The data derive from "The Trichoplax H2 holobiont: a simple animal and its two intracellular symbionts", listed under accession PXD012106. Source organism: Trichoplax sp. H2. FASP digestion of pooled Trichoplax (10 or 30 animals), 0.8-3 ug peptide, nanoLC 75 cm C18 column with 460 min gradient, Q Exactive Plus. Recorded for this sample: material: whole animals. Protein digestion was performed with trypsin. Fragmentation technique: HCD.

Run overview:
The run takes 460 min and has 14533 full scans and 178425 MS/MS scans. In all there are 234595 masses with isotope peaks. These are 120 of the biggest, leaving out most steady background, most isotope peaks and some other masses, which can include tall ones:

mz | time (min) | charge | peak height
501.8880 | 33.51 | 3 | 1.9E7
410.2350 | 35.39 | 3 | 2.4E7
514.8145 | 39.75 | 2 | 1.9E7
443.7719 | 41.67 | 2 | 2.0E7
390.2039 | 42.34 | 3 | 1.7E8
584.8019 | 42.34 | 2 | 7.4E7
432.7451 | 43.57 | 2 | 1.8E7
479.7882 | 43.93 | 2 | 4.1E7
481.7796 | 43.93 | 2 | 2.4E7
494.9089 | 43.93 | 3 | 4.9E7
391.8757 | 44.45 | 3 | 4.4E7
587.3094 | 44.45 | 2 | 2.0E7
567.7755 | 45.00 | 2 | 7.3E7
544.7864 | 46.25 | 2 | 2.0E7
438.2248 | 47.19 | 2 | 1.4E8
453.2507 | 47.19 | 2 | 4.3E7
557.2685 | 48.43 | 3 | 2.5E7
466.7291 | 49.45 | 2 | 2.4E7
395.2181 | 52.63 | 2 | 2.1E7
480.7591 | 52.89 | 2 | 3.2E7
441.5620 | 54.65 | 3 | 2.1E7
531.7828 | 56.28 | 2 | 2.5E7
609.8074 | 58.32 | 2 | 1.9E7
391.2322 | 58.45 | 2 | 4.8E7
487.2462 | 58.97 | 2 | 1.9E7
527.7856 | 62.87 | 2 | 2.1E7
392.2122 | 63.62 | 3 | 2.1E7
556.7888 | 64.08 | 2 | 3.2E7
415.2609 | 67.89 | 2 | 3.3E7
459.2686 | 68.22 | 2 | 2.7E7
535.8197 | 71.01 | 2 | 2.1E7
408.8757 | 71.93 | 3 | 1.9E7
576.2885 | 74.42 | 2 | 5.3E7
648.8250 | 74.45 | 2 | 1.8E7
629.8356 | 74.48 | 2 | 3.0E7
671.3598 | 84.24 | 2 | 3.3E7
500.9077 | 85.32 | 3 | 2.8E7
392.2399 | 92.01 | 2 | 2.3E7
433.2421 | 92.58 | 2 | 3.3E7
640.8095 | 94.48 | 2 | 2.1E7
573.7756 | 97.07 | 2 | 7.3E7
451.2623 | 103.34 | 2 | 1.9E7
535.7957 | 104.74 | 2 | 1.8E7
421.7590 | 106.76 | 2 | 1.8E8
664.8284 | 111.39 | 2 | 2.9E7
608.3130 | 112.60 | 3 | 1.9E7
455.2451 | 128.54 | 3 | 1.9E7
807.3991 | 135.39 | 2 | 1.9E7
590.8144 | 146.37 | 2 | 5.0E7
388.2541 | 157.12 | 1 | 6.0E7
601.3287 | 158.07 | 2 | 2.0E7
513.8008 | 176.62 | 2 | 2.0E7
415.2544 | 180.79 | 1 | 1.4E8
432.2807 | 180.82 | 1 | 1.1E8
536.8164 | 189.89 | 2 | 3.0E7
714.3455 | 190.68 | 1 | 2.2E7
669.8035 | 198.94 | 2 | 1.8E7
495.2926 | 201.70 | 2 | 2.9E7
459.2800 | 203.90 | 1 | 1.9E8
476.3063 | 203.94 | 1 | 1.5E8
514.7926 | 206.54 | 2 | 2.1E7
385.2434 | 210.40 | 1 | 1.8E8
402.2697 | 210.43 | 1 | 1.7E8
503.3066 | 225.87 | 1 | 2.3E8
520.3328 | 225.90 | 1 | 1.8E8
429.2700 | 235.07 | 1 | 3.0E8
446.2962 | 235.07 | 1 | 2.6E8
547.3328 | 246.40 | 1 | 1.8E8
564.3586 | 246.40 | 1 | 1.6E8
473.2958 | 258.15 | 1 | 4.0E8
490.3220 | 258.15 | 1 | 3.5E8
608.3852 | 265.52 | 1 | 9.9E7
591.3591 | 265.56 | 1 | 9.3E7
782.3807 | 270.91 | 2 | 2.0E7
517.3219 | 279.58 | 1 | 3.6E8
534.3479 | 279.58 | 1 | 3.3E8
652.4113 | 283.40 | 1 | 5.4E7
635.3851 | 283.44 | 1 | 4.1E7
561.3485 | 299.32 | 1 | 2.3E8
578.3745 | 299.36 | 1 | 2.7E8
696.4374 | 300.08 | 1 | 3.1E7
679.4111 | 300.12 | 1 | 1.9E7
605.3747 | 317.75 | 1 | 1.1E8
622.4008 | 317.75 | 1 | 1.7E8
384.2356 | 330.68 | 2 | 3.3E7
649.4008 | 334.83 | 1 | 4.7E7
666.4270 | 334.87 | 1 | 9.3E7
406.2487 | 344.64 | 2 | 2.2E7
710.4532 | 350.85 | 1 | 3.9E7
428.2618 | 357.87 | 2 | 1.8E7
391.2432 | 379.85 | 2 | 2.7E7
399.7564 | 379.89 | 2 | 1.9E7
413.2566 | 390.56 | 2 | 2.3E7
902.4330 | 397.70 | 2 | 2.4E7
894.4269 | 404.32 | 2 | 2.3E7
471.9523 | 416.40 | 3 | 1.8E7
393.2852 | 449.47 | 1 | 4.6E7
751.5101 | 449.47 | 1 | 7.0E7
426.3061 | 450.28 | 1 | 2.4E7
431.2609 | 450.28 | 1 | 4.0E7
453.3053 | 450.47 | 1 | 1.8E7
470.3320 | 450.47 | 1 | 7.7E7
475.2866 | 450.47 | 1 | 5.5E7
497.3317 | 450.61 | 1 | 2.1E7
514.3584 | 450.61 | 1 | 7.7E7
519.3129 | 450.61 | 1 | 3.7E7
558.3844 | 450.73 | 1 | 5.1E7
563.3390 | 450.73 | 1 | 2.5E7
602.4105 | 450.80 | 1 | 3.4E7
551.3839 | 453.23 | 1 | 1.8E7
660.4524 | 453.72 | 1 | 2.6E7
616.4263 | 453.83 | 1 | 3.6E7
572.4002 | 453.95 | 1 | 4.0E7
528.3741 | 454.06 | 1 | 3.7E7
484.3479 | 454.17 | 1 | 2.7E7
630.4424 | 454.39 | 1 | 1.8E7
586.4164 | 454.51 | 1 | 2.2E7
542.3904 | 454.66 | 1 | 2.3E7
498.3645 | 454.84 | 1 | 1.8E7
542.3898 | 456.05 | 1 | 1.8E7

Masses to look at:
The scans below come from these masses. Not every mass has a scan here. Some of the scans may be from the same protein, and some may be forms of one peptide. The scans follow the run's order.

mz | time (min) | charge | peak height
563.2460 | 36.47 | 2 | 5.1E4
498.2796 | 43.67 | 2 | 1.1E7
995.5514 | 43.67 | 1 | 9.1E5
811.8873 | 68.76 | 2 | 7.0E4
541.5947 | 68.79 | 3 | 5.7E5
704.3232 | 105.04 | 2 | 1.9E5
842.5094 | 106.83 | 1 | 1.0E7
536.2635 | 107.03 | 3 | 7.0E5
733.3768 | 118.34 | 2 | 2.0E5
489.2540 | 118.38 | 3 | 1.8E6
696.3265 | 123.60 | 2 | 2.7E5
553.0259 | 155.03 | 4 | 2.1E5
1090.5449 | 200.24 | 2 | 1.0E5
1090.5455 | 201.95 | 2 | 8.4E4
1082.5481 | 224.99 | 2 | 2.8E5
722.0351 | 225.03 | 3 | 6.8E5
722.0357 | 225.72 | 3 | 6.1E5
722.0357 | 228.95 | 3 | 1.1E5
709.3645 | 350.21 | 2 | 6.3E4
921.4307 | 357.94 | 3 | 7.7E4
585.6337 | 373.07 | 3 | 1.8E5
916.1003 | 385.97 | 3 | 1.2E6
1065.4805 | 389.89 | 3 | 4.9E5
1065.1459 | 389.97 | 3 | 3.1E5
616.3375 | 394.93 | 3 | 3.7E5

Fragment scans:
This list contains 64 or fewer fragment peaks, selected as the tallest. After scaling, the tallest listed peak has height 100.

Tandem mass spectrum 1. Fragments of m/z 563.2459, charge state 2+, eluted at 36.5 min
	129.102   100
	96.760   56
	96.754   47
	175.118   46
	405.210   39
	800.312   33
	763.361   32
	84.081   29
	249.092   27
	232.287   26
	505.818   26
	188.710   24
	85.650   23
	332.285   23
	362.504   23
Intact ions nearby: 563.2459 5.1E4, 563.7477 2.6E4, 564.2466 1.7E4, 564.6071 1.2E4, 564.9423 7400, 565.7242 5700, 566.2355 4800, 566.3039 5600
Peptide matches:
#1 M(ox)TNGDSVTER, probability 90%
What each peak is:
y1 175.118
y3 405.210
y7 763.361
b2 249.092

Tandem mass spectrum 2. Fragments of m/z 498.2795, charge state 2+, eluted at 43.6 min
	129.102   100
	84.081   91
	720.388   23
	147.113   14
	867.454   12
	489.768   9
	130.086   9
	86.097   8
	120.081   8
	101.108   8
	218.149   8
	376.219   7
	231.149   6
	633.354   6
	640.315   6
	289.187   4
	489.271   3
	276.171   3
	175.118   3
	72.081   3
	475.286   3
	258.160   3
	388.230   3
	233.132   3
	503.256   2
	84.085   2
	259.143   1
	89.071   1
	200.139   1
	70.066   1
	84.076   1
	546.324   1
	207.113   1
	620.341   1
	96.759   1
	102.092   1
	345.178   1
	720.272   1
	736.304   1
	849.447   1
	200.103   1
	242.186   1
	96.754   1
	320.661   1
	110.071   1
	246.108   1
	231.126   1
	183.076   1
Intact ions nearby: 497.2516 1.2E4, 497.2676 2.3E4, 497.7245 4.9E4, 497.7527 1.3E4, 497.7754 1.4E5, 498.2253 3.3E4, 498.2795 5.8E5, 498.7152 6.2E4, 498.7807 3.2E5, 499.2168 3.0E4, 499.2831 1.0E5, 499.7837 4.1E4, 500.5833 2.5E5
Peptide matches:
#1 KFSSAVSAAK, probability 99%
What each peak is:
y1 147.113
y2 218.149
y3 289.187
y4 376.219
y5 475.286
y6 546.324
y7 633.354
y8 720.388
y9 867.454
b2 276.171
b6 620.341
b9 849.447
y1-H2O 129.102
y1-NH3 130.086
y2-H2O 200.139
b2-H2O 258.160
b2-NH3 259.143
b5-H2O 503.256
a1 101.108
precursor-H2O 2+ 489.271
precursor-NH3 2+ 489.768
SSA internal 246.108
SSAV internal 345.178
immonium V 72.081
immonium K-NH3 84.081
immonium F 120.081

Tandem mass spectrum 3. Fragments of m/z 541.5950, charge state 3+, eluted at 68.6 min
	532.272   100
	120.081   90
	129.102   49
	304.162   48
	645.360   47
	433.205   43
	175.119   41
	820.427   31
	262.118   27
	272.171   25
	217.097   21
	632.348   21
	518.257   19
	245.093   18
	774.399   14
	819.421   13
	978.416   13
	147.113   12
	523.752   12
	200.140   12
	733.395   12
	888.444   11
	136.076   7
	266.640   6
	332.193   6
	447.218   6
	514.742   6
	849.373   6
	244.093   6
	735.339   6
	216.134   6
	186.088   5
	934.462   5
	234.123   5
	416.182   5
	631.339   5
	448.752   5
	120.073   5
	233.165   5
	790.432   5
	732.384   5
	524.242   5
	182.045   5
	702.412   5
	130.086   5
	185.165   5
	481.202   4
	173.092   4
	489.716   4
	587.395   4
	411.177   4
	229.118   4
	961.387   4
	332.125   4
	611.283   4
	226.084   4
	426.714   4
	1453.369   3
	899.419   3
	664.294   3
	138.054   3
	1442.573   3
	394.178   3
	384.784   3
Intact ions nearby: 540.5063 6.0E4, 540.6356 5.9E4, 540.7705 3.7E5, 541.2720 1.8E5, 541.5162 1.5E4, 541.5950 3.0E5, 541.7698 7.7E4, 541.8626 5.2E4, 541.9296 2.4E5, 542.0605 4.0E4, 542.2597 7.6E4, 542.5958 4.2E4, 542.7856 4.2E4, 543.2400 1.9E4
Peptide matches:
#1 SKM(ox)EATANELVEER, probability 98%
What each peak is:
y1 175.119
y2 304.162
y3 433.205
y4 532.272
y4 2+ 266.640
y5 645.360
y6 774.399
y7 888.444
b2 216.134
b6 664.294
b7 735.339
b8 849.373
b9 978.416
b9 2+ 489.716
y3-NH3 416.182
b9-NH3 961.387
b9-NH3 2+ 481.202
AT internal 173.092
AN internal 186.088
NE-H2O internal 226.084
VE internal 229.118
NE internal 244.093

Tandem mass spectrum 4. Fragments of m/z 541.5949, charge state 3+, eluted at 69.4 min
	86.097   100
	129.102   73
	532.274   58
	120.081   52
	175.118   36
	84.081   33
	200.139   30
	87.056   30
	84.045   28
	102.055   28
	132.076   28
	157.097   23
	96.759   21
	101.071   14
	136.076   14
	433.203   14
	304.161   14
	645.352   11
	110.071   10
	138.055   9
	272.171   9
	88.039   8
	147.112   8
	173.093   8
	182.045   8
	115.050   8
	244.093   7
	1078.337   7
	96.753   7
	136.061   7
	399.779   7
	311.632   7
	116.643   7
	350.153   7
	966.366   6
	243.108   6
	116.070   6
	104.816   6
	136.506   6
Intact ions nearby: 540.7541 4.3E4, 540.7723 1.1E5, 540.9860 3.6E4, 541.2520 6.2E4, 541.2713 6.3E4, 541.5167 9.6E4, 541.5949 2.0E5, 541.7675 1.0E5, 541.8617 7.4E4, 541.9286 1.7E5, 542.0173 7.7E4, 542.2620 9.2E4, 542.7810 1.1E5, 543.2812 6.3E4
Same precursor as scan 3. The peaks in common include scan 3's y1, y2, y3, y4 and y5.
Peptide matches:
#1 SKM(ox)EATANELVEER, probability 90%
What each peak is:
y1 175.118
y2 304.161
y3 433.203
y4 532.274
y5 645.352
immonium E-H2O 84.045
immonium K-NH3 84.081
immonium L/I 86.097
immonium N 87.056
immonium E 102.055

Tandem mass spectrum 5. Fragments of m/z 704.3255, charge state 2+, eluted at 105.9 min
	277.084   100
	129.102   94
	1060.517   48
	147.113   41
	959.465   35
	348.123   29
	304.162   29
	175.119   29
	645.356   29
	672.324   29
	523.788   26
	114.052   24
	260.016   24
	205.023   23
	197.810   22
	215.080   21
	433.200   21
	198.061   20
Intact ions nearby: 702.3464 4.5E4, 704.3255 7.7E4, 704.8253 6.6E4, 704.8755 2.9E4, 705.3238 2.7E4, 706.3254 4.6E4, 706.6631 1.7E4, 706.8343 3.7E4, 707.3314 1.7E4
Against scan 4, the neutral mass is about 215.13 Da lighter. Recurring here: scan 4's y1, y2, y3 and y5.
Peptide matches:
#1 M(ox)EATANELVEER, probability 99%
What each peak is:
y1 175.119
y2 304.162
y3 433.200
y5 645.356
y8 959.465
y9 1060.517
b2 277.084
b3 348.123
precursor-CH4SO 2+ 672.324

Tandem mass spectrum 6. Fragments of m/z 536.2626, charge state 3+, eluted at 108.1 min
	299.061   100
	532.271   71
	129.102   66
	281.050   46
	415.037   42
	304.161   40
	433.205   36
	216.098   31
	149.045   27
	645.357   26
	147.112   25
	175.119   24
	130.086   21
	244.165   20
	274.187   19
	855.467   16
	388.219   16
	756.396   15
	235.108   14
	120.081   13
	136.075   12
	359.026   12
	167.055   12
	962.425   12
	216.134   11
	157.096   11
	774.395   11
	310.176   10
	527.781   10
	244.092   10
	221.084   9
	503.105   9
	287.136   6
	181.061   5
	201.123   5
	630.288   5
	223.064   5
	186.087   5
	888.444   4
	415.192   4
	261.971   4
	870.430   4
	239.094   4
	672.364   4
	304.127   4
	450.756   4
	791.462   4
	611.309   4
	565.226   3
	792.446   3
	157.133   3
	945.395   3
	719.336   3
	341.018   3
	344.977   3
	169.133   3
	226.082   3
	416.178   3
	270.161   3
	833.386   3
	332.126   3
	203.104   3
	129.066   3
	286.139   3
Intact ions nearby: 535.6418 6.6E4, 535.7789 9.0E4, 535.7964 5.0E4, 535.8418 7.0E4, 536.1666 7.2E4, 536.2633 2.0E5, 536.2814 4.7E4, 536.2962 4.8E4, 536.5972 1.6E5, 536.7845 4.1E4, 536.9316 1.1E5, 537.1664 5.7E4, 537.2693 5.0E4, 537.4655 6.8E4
Relative to scan 4, the neutral mass is about 16.00 Da lighter. Recurring here: that scan's y1, y2, y3, y4 and y5.
Peptide matches:
#1 SKMEATANELVEER, probability 98%
What each peak is:
y1 175.119
y2 304.161
y3 433.205
y4 532.271
y5 645.357
y6 774.395
y7 888.444
b2 216.134
b7 719.336
b8 833.386
b9 962.425
y2-NH3 287.136
y3-H2O 415.192
y3-NH3 416.178
y6-H2O 756.396
y7-H2O 870.430
b6-H2O 630.288
b9-NH3 945.395
MEA internal 332.126

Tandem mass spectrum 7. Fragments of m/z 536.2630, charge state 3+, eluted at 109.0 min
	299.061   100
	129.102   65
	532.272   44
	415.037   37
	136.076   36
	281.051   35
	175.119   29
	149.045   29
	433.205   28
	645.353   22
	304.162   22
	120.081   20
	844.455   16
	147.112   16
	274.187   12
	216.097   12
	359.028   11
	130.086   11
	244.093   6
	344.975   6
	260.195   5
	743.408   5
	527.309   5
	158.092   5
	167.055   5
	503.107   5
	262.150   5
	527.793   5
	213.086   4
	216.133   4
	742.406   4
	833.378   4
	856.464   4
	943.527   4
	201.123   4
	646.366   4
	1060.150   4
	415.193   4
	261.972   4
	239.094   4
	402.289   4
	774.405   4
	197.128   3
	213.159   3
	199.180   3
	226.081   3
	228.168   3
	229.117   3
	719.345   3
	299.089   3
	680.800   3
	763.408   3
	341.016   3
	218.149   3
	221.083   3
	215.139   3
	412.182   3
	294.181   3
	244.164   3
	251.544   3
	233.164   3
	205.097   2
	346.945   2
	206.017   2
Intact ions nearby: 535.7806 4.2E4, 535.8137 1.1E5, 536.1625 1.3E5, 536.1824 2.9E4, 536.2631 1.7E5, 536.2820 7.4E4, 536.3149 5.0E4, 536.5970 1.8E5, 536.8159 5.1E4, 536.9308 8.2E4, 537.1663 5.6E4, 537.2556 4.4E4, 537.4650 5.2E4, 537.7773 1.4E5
Same precursor as scan 6. Shared peaks include scan 6's b7, b8, y1, y2, y3, y4, y5 and y6.
Peptide matches:
#1 SKMEATANELVEER, probability 99%
What each peak is:
y1 175.119
y2 304.162
y3 433.205
y4 532.272
y5 645.353
y6 774.405
b2 216.133
b7 719.345
b8 833.378
y1-NH3 158.092
y3-H2O 415.193

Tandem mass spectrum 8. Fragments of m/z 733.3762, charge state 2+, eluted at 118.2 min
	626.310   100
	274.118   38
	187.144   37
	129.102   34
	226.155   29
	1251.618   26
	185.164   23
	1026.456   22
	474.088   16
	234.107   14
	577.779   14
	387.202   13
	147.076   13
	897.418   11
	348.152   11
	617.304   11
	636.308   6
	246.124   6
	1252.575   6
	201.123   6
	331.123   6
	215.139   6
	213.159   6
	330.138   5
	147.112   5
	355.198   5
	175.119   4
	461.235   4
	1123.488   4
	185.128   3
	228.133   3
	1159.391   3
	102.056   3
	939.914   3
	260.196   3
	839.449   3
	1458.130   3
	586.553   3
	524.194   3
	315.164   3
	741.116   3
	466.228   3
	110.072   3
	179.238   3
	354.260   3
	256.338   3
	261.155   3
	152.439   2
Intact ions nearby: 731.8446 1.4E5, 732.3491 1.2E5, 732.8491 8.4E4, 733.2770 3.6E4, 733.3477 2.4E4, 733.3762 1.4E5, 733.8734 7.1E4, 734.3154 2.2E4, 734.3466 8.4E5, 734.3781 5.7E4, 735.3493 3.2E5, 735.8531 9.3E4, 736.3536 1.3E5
Peptide matches:
#1 TIPKENFSC(cam)LTR, probability 99%
What each peak is:
y1 175.119
y5 636.308
y7 897.418
y8 1026.456
y9 2+ 577.779
y10 1251.618
y10 2+ 626.310
b2 215.139
y10-H2O 2+ 617.304
a2 187.144
PK internal 226.155
PKE internal 355.198
immonium E 102.056

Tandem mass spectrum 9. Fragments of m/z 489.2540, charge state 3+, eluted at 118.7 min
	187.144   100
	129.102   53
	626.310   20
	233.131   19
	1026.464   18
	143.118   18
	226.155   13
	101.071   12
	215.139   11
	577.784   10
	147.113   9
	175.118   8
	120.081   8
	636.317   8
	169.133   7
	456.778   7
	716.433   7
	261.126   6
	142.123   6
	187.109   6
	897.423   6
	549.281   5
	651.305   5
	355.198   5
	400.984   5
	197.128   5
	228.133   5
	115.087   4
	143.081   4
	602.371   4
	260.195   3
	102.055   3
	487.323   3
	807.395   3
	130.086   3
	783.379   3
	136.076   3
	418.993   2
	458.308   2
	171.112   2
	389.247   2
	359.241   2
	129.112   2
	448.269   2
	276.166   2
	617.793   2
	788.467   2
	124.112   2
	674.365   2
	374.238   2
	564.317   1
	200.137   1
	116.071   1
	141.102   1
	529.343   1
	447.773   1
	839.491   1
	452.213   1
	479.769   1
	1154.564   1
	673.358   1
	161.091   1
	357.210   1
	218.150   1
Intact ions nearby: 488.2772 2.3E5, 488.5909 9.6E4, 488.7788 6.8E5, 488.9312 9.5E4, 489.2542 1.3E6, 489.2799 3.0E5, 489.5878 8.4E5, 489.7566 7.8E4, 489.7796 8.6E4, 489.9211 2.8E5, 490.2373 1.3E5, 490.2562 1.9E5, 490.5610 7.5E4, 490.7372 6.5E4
Same neutral mass as scan 8, at another charge. Recurring here: that scan's b2, y1, y5, y7, y8, y9 2+ and y10 2+.
Peptide matches:
#1 TIPKENFSC(cam)LTR, probability 99%
What each peak is:
y1 175.118
y2 276.166
y3 389.247
y4 549.281
y5 636.317
y6 783.379
y7 897.423
y8 1026.464
y9 1154.564
y9 2+ 577.784
y10 2+ 626.310
b2 215.139
y10-NH3 2+ 617.793
b2-H2O 197.128
a2 187.144
PK internal 226.155
PKE internal 355.198
immonium E 102.055
immonium F 120.081
immonium R 129.112

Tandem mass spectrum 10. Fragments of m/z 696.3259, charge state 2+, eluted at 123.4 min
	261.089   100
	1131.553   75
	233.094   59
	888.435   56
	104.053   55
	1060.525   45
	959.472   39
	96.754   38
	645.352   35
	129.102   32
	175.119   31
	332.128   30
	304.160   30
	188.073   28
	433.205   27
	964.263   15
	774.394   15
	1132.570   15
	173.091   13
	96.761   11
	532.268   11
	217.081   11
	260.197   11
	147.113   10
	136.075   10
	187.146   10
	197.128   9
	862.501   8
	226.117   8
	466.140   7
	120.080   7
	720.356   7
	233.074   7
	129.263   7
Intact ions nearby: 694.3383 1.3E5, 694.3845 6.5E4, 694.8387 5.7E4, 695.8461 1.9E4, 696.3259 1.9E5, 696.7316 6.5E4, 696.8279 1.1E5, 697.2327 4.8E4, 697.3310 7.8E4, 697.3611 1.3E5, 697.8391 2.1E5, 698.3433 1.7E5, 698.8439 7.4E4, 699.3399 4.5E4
Compared with scan 5, this peptide measures about 16.00 Da lighter. Recurring here: scan 5's y1, y2, y3, y5, y8 and y9. Shifted by that mass: scan 5's b2 to 261.089, b3 to 332.128.
Peptide matches:
#1 MEATANELVEER, probability 99%
What each peak is:
y1 175.119
y2 304.160
y3 433.205
y4 532.268
y5 645.352
y6 774.394
y7 888.435
y8 959.472
y9 1060.525
y10 1131.553
b2 261.089
b3 332.128
a2 233.094
AT internal 173.091
immonium M 104.053

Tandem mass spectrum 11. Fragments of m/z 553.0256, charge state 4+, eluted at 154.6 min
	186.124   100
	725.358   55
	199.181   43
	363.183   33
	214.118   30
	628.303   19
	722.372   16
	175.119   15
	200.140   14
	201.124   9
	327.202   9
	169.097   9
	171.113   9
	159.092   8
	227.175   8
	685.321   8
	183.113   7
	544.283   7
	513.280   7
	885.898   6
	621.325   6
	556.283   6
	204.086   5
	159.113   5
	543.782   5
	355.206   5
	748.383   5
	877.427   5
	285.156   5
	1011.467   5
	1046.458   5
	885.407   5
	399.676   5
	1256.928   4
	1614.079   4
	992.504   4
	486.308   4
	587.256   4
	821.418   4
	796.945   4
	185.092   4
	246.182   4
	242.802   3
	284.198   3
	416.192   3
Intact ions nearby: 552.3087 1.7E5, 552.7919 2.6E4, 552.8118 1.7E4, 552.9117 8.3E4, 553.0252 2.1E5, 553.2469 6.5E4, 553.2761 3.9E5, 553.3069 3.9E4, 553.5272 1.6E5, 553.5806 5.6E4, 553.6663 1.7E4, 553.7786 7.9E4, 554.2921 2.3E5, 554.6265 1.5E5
Peptide matches:
#1 NVIIWGNHSSTQFPDASHAK, probability 90%
What each peak is:
y3 355.206
y5 513.280
y6 628.303
y7 725.358
y7 2+ 363.183
y16 2+ 885.407
b2 214.118
b3 327.202
y2-H2O 200.140
y2-NH3 201.124
a2 186.124
II-CO internal 199.181
II internal 227.175
immonium W 159.092

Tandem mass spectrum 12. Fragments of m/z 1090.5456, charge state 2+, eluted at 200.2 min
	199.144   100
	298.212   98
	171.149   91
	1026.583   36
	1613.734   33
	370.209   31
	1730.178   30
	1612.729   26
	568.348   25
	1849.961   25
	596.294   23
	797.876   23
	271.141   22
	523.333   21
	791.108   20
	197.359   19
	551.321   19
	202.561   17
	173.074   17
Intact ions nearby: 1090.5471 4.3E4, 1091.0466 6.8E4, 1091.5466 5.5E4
Peptide matches:
#1 VVVVGNPANTNC(cam)LVM(ox)SQYAK, probability 60%
What each peak is:
y5 596.294
y14 1612.729
b2 199.144
b3 298.212
b6 568.348
y14-H2O 2+ 797.876
b6-NH3 551.321
a2 171.149
VGN internal 271.141
VVGN internal 370.209
y14 13C 1613.734

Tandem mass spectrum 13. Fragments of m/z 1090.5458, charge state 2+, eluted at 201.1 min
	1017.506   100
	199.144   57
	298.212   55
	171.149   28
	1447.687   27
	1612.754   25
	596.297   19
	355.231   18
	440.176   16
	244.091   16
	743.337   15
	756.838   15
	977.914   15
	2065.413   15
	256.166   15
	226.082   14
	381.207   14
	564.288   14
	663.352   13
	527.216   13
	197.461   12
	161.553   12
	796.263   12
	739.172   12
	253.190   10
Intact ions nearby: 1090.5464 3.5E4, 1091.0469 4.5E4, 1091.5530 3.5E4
Peptide matches:
#1 VVVVGNPANTNC(cam)LVM(ox)SQYAK, probability 90%
What each peak is:
y3 381.207
y5 596.297
y6 743.337
y14 1612.754
b2 199.144
b3 298.212
a2 171.149
VVG internal 256.166
VVVG internal 355.231

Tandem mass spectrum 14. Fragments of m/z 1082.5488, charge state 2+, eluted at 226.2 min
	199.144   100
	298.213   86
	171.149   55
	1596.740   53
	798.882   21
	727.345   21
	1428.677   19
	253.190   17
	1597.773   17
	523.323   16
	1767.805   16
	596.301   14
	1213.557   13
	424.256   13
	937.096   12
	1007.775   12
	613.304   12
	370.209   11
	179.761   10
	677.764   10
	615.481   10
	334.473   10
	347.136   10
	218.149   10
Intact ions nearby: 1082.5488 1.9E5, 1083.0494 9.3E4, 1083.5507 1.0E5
Compared with scan 13, the neutral mass is about 15.99 Da lighter. Recurring here: scan 13's b2, b3 and y5. Moved by the same mass: that scan's y6 to 727.345, y14 to 1596.740.
Peptide matches:
#1 VVVVGNPANTNC(cam)LVMSQYAK, probability 90%
What each peak is:
y2 218.149
y5 596.301
y6 727.345
y10 1213.557
y12 1428.677
y14 1596.740
y14 2+ 798.882
y16 1767.805
b2 199.144
b3 298.213
a2 171.149
MSQ internal 347.136
VVGN internal 370.209

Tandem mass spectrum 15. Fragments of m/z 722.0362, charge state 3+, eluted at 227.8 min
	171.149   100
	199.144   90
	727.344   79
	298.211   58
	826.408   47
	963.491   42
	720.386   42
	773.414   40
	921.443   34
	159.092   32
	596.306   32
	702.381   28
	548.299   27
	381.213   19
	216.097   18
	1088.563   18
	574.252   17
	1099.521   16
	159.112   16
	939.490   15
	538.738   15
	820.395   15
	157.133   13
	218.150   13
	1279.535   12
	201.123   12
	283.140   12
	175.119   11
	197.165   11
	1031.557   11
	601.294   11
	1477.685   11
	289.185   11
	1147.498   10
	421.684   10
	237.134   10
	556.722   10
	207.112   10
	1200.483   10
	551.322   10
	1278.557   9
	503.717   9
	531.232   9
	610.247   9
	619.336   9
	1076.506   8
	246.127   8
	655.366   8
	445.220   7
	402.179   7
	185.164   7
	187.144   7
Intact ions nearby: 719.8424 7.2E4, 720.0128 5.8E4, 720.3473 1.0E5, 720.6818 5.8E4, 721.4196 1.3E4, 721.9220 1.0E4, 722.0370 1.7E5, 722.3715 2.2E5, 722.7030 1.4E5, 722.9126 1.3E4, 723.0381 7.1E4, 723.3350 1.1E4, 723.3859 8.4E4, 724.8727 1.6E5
The same neutral mass as scan 14, in a different charge state, but 2 min later. Shared peaks include scan 14's b2, b3, y2, y5 and y6.
Peptide matches:
#1 VVVVGNPANTNC(cam)LVMSQYAK, probability 90%
What each peak is:
y2 218.150
y3 381.213
y5 596.306
y6 727.344
y7 826.408
y8 939.490
y9 1099.521
b2 199.144
b3 298.211
y2-NH3 201.123
b6-NH3 551.322
a2 171.149
NT internal 216.097
NPA internal 283.140

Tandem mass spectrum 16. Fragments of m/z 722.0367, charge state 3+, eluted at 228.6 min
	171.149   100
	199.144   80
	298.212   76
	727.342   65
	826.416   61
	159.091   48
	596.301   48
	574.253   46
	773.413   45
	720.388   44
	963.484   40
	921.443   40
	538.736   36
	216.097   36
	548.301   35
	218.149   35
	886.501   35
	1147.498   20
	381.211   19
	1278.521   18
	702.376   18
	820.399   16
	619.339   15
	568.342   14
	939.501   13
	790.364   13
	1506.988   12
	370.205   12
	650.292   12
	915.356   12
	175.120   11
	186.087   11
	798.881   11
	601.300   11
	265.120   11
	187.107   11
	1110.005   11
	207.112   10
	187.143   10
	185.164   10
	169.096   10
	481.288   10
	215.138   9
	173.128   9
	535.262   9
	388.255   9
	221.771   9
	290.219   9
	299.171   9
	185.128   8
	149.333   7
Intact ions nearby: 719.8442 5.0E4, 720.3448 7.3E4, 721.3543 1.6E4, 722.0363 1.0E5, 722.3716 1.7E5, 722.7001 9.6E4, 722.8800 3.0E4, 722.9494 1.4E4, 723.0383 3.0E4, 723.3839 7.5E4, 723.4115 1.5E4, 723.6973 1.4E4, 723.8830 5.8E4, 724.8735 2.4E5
Same precursor as scan 15. The peaks in common include scan 15's b2, b3, y2, y3, y5, y6, y7 and y8.
Peptide matches:
#1 VVVVGNPANTNC(cam)LVMSQYAK, probability 90%
What each peak is:
y2 218.149
y3 381.211
y5 596.301
y6 727.342
y7 826.416
y8 939.501
y14 2+ 798.881
b2 199.144
b3 298.212
b6 568.342
y14-NH3 2+ 790.364
a2 171.149
PA internal 169.096
AN internal 186.087
NT internal 216.097
VVGN internal 370.205

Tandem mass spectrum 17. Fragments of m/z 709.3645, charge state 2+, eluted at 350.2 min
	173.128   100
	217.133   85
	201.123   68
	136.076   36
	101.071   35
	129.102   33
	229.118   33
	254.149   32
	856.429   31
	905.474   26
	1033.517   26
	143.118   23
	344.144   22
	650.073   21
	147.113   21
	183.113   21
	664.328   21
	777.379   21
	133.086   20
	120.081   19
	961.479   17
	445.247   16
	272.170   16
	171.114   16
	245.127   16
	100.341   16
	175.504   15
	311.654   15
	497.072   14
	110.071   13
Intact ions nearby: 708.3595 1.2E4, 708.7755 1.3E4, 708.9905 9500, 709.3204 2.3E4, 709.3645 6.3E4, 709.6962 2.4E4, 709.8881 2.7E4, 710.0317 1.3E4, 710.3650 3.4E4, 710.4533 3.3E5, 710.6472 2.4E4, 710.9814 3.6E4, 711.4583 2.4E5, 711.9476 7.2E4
Peptide matches:
#1 DIDLAIM(ox)VGAMPR, probability 65%
#2 DIDLAIMVGAM(ox)PR, probability 25%
What each peak is, taking the likeliest candidate:
y2 272.170
y7 777.379
y9 961.479
b2 229.118
b3 344.144
a2 201.123
LAIM(ox) internal 445.247

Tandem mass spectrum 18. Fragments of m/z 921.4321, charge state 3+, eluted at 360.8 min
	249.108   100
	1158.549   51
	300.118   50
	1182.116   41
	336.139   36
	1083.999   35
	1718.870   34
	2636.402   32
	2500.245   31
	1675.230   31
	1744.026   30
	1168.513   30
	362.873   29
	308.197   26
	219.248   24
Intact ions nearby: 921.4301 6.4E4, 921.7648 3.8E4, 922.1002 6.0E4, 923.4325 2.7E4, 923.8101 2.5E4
Peptide matches:
#1 SKM(ox)EATANELVEERDTAFQFLSTE, probability 60%
What each peak is:
y2 249.108
y3 336.139
y10 1158.549
b19 2+ 1083.999

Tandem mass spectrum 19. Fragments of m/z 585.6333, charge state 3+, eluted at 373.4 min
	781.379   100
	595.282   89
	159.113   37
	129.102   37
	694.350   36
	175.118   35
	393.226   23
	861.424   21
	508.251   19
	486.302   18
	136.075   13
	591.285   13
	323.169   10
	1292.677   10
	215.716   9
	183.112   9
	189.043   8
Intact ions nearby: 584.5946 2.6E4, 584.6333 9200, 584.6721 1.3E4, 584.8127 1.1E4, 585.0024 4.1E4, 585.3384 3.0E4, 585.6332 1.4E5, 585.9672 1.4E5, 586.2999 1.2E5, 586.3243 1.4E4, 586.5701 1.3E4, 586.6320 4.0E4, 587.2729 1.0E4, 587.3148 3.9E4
Peptide matches:
#1 KWEFVNGLSVSDFAR, probability 99%
What each peak is:
y1 175.118
y3 393.226
y4 508.251
y5 595.282
y6 694.350
y7 781.379
b4 591.285
b7 861.424

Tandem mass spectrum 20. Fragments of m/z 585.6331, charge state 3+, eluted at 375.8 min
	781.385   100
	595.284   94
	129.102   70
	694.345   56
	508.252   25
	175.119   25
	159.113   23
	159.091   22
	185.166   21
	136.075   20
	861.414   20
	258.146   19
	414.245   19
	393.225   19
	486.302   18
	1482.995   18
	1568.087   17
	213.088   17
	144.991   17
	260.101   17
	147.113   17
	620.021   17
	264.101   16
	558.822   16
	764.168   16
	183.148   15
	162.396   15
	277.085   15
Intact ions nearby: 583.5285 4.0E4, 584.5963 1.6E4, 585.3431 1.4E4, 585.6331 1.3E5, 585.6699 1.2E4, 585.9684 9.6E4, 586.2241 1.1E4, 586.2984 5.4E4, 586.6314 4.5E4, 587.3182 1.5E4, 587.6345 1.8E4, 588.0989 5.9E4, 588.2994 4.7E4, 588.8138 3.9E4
The same precursor as scan 19, but 2 min later. Shared peaks include scan 19's y1, y3, y4, y5, y6 and y7.
Peptide matches:
#1 KWEFVNGLSVSDFAR, probability 99%
What each peak is:
y1 175.119
y3 393.225
y4 508.252
y5 595.284
y6 694.345
y7 781.385
GLS internal 258.146
immonium W 159.091

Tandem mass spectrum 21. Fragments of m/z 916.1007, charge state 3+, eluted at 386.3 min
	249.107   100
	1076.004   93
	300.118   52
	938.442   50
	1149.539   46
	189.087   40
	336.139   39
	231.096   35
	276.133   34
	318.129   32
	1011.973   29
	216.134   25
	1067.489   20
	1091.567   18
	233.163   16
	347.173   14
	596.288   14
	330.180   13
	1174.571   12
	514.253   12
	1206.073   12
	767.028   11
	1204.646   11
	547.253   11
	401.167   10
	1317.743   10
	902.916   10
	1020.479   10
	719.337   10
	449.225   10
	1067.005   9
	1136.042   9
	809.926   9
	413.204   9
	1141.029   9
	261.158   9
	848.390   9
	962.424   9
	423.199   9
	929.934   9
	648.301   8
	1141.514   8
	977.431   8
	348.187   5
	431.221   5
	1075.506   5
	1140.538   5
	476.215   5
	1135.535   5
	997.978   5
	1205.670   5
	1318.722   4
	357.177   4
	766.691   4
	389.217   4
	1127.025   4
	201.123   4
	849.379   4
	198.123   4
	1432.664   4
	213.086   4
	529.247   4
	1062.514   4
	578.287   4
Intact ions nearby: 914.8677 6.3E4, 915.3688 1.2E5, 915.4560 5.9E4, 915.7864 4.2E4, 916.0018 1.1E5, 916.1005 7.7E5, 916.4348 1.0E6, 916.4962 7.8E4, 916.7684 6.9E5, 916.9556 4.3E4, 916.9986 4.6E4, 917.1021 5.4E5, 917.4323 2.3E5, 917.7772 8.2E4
Compared with scan 6, the neutral mass is about 1139.51 Da heavier. Recurring here: that scan's b2, b7 and b9.
Peptide matches:
#1 SKMEATANELVEERDTAFQFLSTE, probability 99%
What each peak is:
y2 249.107
y3 336.139
y4 449.225
y5 596.288
y20 2+ 1136.042
b2 216.134
b3 347.173
b4 476.215
b5 547.253
b6 648.301
b7 719.337
b9 962.424
b10 1075.506
b11 1174.571
b13 1432.664
b16 2+ 902.916
b17 2+ 938.442
b18 2+ 1011.973
b19 2+ 1076.004
b20 2+ 1149.539
b21 2+ 1206.073
y2-H2O 231.096
y3-H2O 318.129
y5-H2O 578.287
y10-NH3 1141.514
y20-H2O 2+ 1127.025
b2-H2O 198.123
b5-H2O 529.247
b17-NH3 2+ 929.934
b19-H2O 2+ 1067.005
b19-NH3 2+ 1067.489
b20-NH3 2+ 1141.029
ST internal 189.087
LS internal 201.123
FL-CO internal 233.163
FL internal 261.158
FQ internal 276.133
NEL internal 357.177
QFL internal 389.217
FQF internal 423.199

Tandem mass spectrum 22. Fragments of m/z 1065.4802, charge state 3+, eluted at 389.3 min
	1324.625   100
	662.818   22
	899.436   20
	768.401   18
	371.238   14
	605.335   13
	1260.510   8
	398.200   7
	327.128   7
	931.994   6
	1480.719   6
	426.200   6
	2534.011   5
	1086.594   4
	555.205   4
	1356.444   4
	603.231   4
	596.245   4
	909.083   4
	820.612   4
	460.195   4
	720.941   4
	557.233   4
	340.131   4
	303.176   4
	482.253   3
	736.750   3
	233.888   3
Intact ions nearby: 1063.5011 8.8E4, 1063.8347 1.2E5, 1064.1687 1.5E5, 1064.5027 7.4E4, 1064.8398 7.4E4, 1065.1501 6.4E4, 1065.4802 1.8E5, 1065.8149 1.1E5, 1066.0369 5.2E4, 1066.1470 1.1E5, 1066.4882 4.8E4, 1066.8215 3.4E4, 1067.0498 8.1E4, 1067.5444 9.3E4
Peptide matches:
#1 EGEWTSMGVISDGNSYGVPDNVMYSFPVR selected as M+1, probability 90%
What each peak is:
y3 371.238
y5 605.335
y5 2+ 303.176
y6 768.401
y7 899.436
y11 1324.625
y11 2+ 662.818
y13 1480.719
b5 603.231
PDN internal 327.128
VPDN internal 426.200
PDNVM internal 557.233

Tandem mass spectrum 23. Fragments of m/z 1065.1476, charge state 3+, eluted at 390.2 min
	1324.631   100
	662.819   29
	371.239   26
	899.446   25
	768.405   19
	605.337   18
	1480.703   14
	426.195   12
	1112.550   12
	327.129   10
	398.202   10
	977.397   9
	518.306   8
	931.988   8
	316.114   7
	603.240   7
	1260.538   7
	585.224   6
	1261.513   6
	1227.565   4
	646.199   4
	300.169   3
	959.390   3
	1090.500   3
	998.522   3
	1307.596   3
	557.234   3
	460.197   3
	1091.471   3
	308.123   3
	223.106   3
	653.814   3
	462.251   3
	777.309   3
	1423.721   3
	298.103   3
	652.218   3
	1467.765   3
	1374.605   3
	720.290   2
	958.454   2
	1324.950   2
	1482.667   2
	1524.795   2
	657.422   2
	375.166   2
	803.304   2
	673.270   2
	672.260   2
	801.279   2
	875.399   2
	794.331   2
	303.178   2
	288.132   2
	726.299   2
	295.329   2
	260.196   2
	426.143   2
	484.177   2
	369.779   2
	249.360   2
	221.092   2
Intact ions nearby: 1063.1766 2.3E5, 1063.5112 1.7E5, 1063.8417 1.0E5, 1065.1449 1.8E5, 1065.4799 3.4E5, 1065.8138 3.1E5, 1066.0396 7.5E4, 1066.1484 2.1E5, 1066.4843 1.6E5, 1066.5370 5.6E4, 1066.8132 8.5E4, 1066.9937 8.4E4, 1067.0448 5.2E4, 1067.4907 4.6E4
Peptide matches:
#1 EGEWTSMGVISDGNSYGVPDNVMYSFPVR, probability 99%
What each peak is:
y3 371.239
y4 518.306
y5 605.337
y5 2+ 303.178
y6 768.405
y7 899.446
y8 998.522
y9 1112.550
y10 1227.565
y11 1324.631
y11 2+ 662.819
y12 1423.721
y13 1480.703
b3 316.114
b5 603.240
b9 977.397
b10 1090.500
y11-NH3 1307.596
y11-H2O 2+ 653.814
b3-H2O 298.103
b4-H2O 484.177
b5-H2O 585.224
b6-H2O 672.260
b7-H2O 803.304
b9-H2O 959.390
YG internal 221.092
WT internal 288.132
SYG internal 308.123
PDN internal 327.129
WTS internal 375.166
VPDN internal 426.195
PDNVM internal 557.234

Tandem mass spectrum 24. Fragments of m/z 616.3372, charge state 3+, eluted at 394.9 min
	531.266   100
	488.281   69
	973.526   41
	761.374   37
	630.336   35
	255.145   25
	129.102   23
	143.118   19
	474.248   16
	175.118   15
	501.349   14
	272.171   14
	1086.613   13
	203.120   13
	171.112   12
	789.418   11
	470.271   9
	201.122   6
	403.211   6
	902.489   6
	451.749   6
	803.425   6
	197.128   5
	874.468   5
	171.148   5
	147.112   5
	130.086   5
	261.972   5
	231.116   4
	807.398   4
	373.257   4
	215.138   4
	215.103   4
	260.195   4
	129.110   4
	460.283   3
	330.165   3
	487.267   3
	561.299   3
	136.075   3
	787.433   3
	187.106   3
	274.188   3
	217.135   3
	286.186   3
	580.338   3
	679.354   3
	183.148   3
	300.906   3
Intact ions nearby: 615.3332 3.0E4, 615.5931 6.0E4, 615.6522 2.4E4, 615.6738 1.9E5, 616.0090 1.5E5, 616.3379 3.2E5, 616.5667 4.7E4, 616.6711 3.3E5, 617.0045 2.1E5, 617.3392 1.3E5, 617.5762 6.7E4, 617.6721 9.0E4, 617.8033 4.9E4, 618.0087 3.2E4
Peptide matches:
#1 VAFKDIDLAIMVGAMPR, probability 99%
What each peak is:
y1 175.118
y2 272.171
y3 403.211
y4 474.248
y5 531.266
y6 630.336
y7 761.374
y8 874.468
b2 171.112
b5 561.299
b7 789.418
b8 902.489
b8 2+ 451.749
b9 973.526
b9 2+ 487.267
b10 1086.613
y2-NH3 255.145
a2 143.118
MV-CO internal 203.120
MV internal 231.116

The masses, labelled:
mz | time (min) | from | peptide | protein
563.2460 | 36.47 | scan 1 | M(ox)TNGDSVTER | Malate dehydrogenase (B3S0L5)
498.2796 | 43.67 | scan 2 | KFSSAVSAAK | Malate dehydrogenase (B3S0L5)
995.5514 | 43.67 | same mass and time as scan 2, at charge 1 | KFSSAVSAAK | Malate dehydrogenase (B3S0L5)
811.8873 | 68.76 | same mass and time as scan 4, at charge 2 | SKM(ox)EATANELVEER | Malate dehydrogenase (B3S0L5)
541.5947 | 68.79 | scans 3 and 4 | SKM(ox)EATANELVEER | Malate dehydrogenase (B3S0L5)
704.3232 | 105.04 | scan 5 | M(ox)EATANELVEER | Malate dehydrogenase (B3S0L5)
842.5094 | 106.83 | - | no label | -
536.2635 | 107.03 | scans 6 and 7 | SKMEATANELVEER | Malate dehydrogenase (B3S0L5)
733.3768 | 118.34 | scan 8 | TIPKENFSC(cam)LTR | Malate dehydrogenase (B3S0L5)
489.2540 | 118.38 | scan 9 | TIPKENFSC(cam)LTR | Malate dehydrogenase (B3S0L5)
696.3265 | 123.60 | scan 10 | MEATANELVEER | Malate dehydrogenase (B3S0L5)
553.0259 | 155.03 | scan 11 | NVIIWGNHSSTQFPDASHAK | Malate dehydrogenase (B3S0L5)
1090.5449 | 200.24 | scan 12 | VVVVGNPANTNC(cam)LVM(ox)SQYAK (uncertain) | Malate dehydrogenase (B3S0L5), if the peptide is right
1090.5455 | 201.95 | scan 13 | VVVVGNPANTNC(cam)LVM(ox)SQYAK | Malate dehydrogenase (B3S0L5)
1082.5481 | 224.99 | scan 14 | VVVVGNPANTNC(cam)LVMSQYAK | Malate dehydrogenase (B3S0L5)
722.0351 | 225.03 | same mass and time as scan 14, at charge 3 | VVVVGNPANTNC(cam)LVMSQYAK | Malate dehydrogenase (B3S0L5)
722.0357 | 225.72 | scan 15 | VVVVGNPANTNC(cam)LVMSQYAK | Malate dehydrogenase (B3S0L5)
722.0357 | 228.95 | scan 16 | VVVVGNPANTNC(cam)LVMSQYAK | Malate dehydrogenase (B3S0L5)
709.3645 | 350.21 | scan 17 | DIDLAIM(ox)VGAMPR (site uncertain) | Malate dehydrogenase (B3S0L5)
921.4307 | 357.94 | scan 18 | SKM(ox)EATANELVEERDTAFQFLSTE (uncertain) | Malate dehydrogenase (B3S0L5), if the peptide is right
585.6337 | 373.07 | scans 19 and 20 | KWEFVNGLSVSDFAR | Malate dehydrogenase (B3S0L5)
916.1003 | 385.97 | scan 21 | SKMEATANELVEERDTAFQFLSTE | Malate dehydrogenase (B3S0L5)
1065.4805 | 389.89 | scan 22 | EGEWTSMGVISDGNSYGVPDNVMYSFPVR selected as M+1 | Malate dehydrogenase (B3S0L5)
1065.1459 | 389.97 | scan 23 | EGEWTSMGVISDGNSYGVPDNVMYSFPVR | Malate dehydrogenase (B3S0L5)
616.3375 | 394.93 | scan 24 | VAFKDIDLAIMVGAMPR | Malate dehydrogenase (B3S0L5)

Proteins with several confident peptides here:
- Scans 1, 2, 3, 4, 5, 6, 7, 8, 9, 10, 11, 13, 14, 15, 16, 17, 19, 20, 21, 22, 23 and 24: 12 peptides of Malate dehydrogenase (TRIADDRAFT_63987, B3S0L5, Trichoplax adhaerens). These scans cover residues 143-159, 193-224, 247-276, 290-299, 314-342 and 347-385 of its 385 residues. Scans 12 and 18 may belong here too.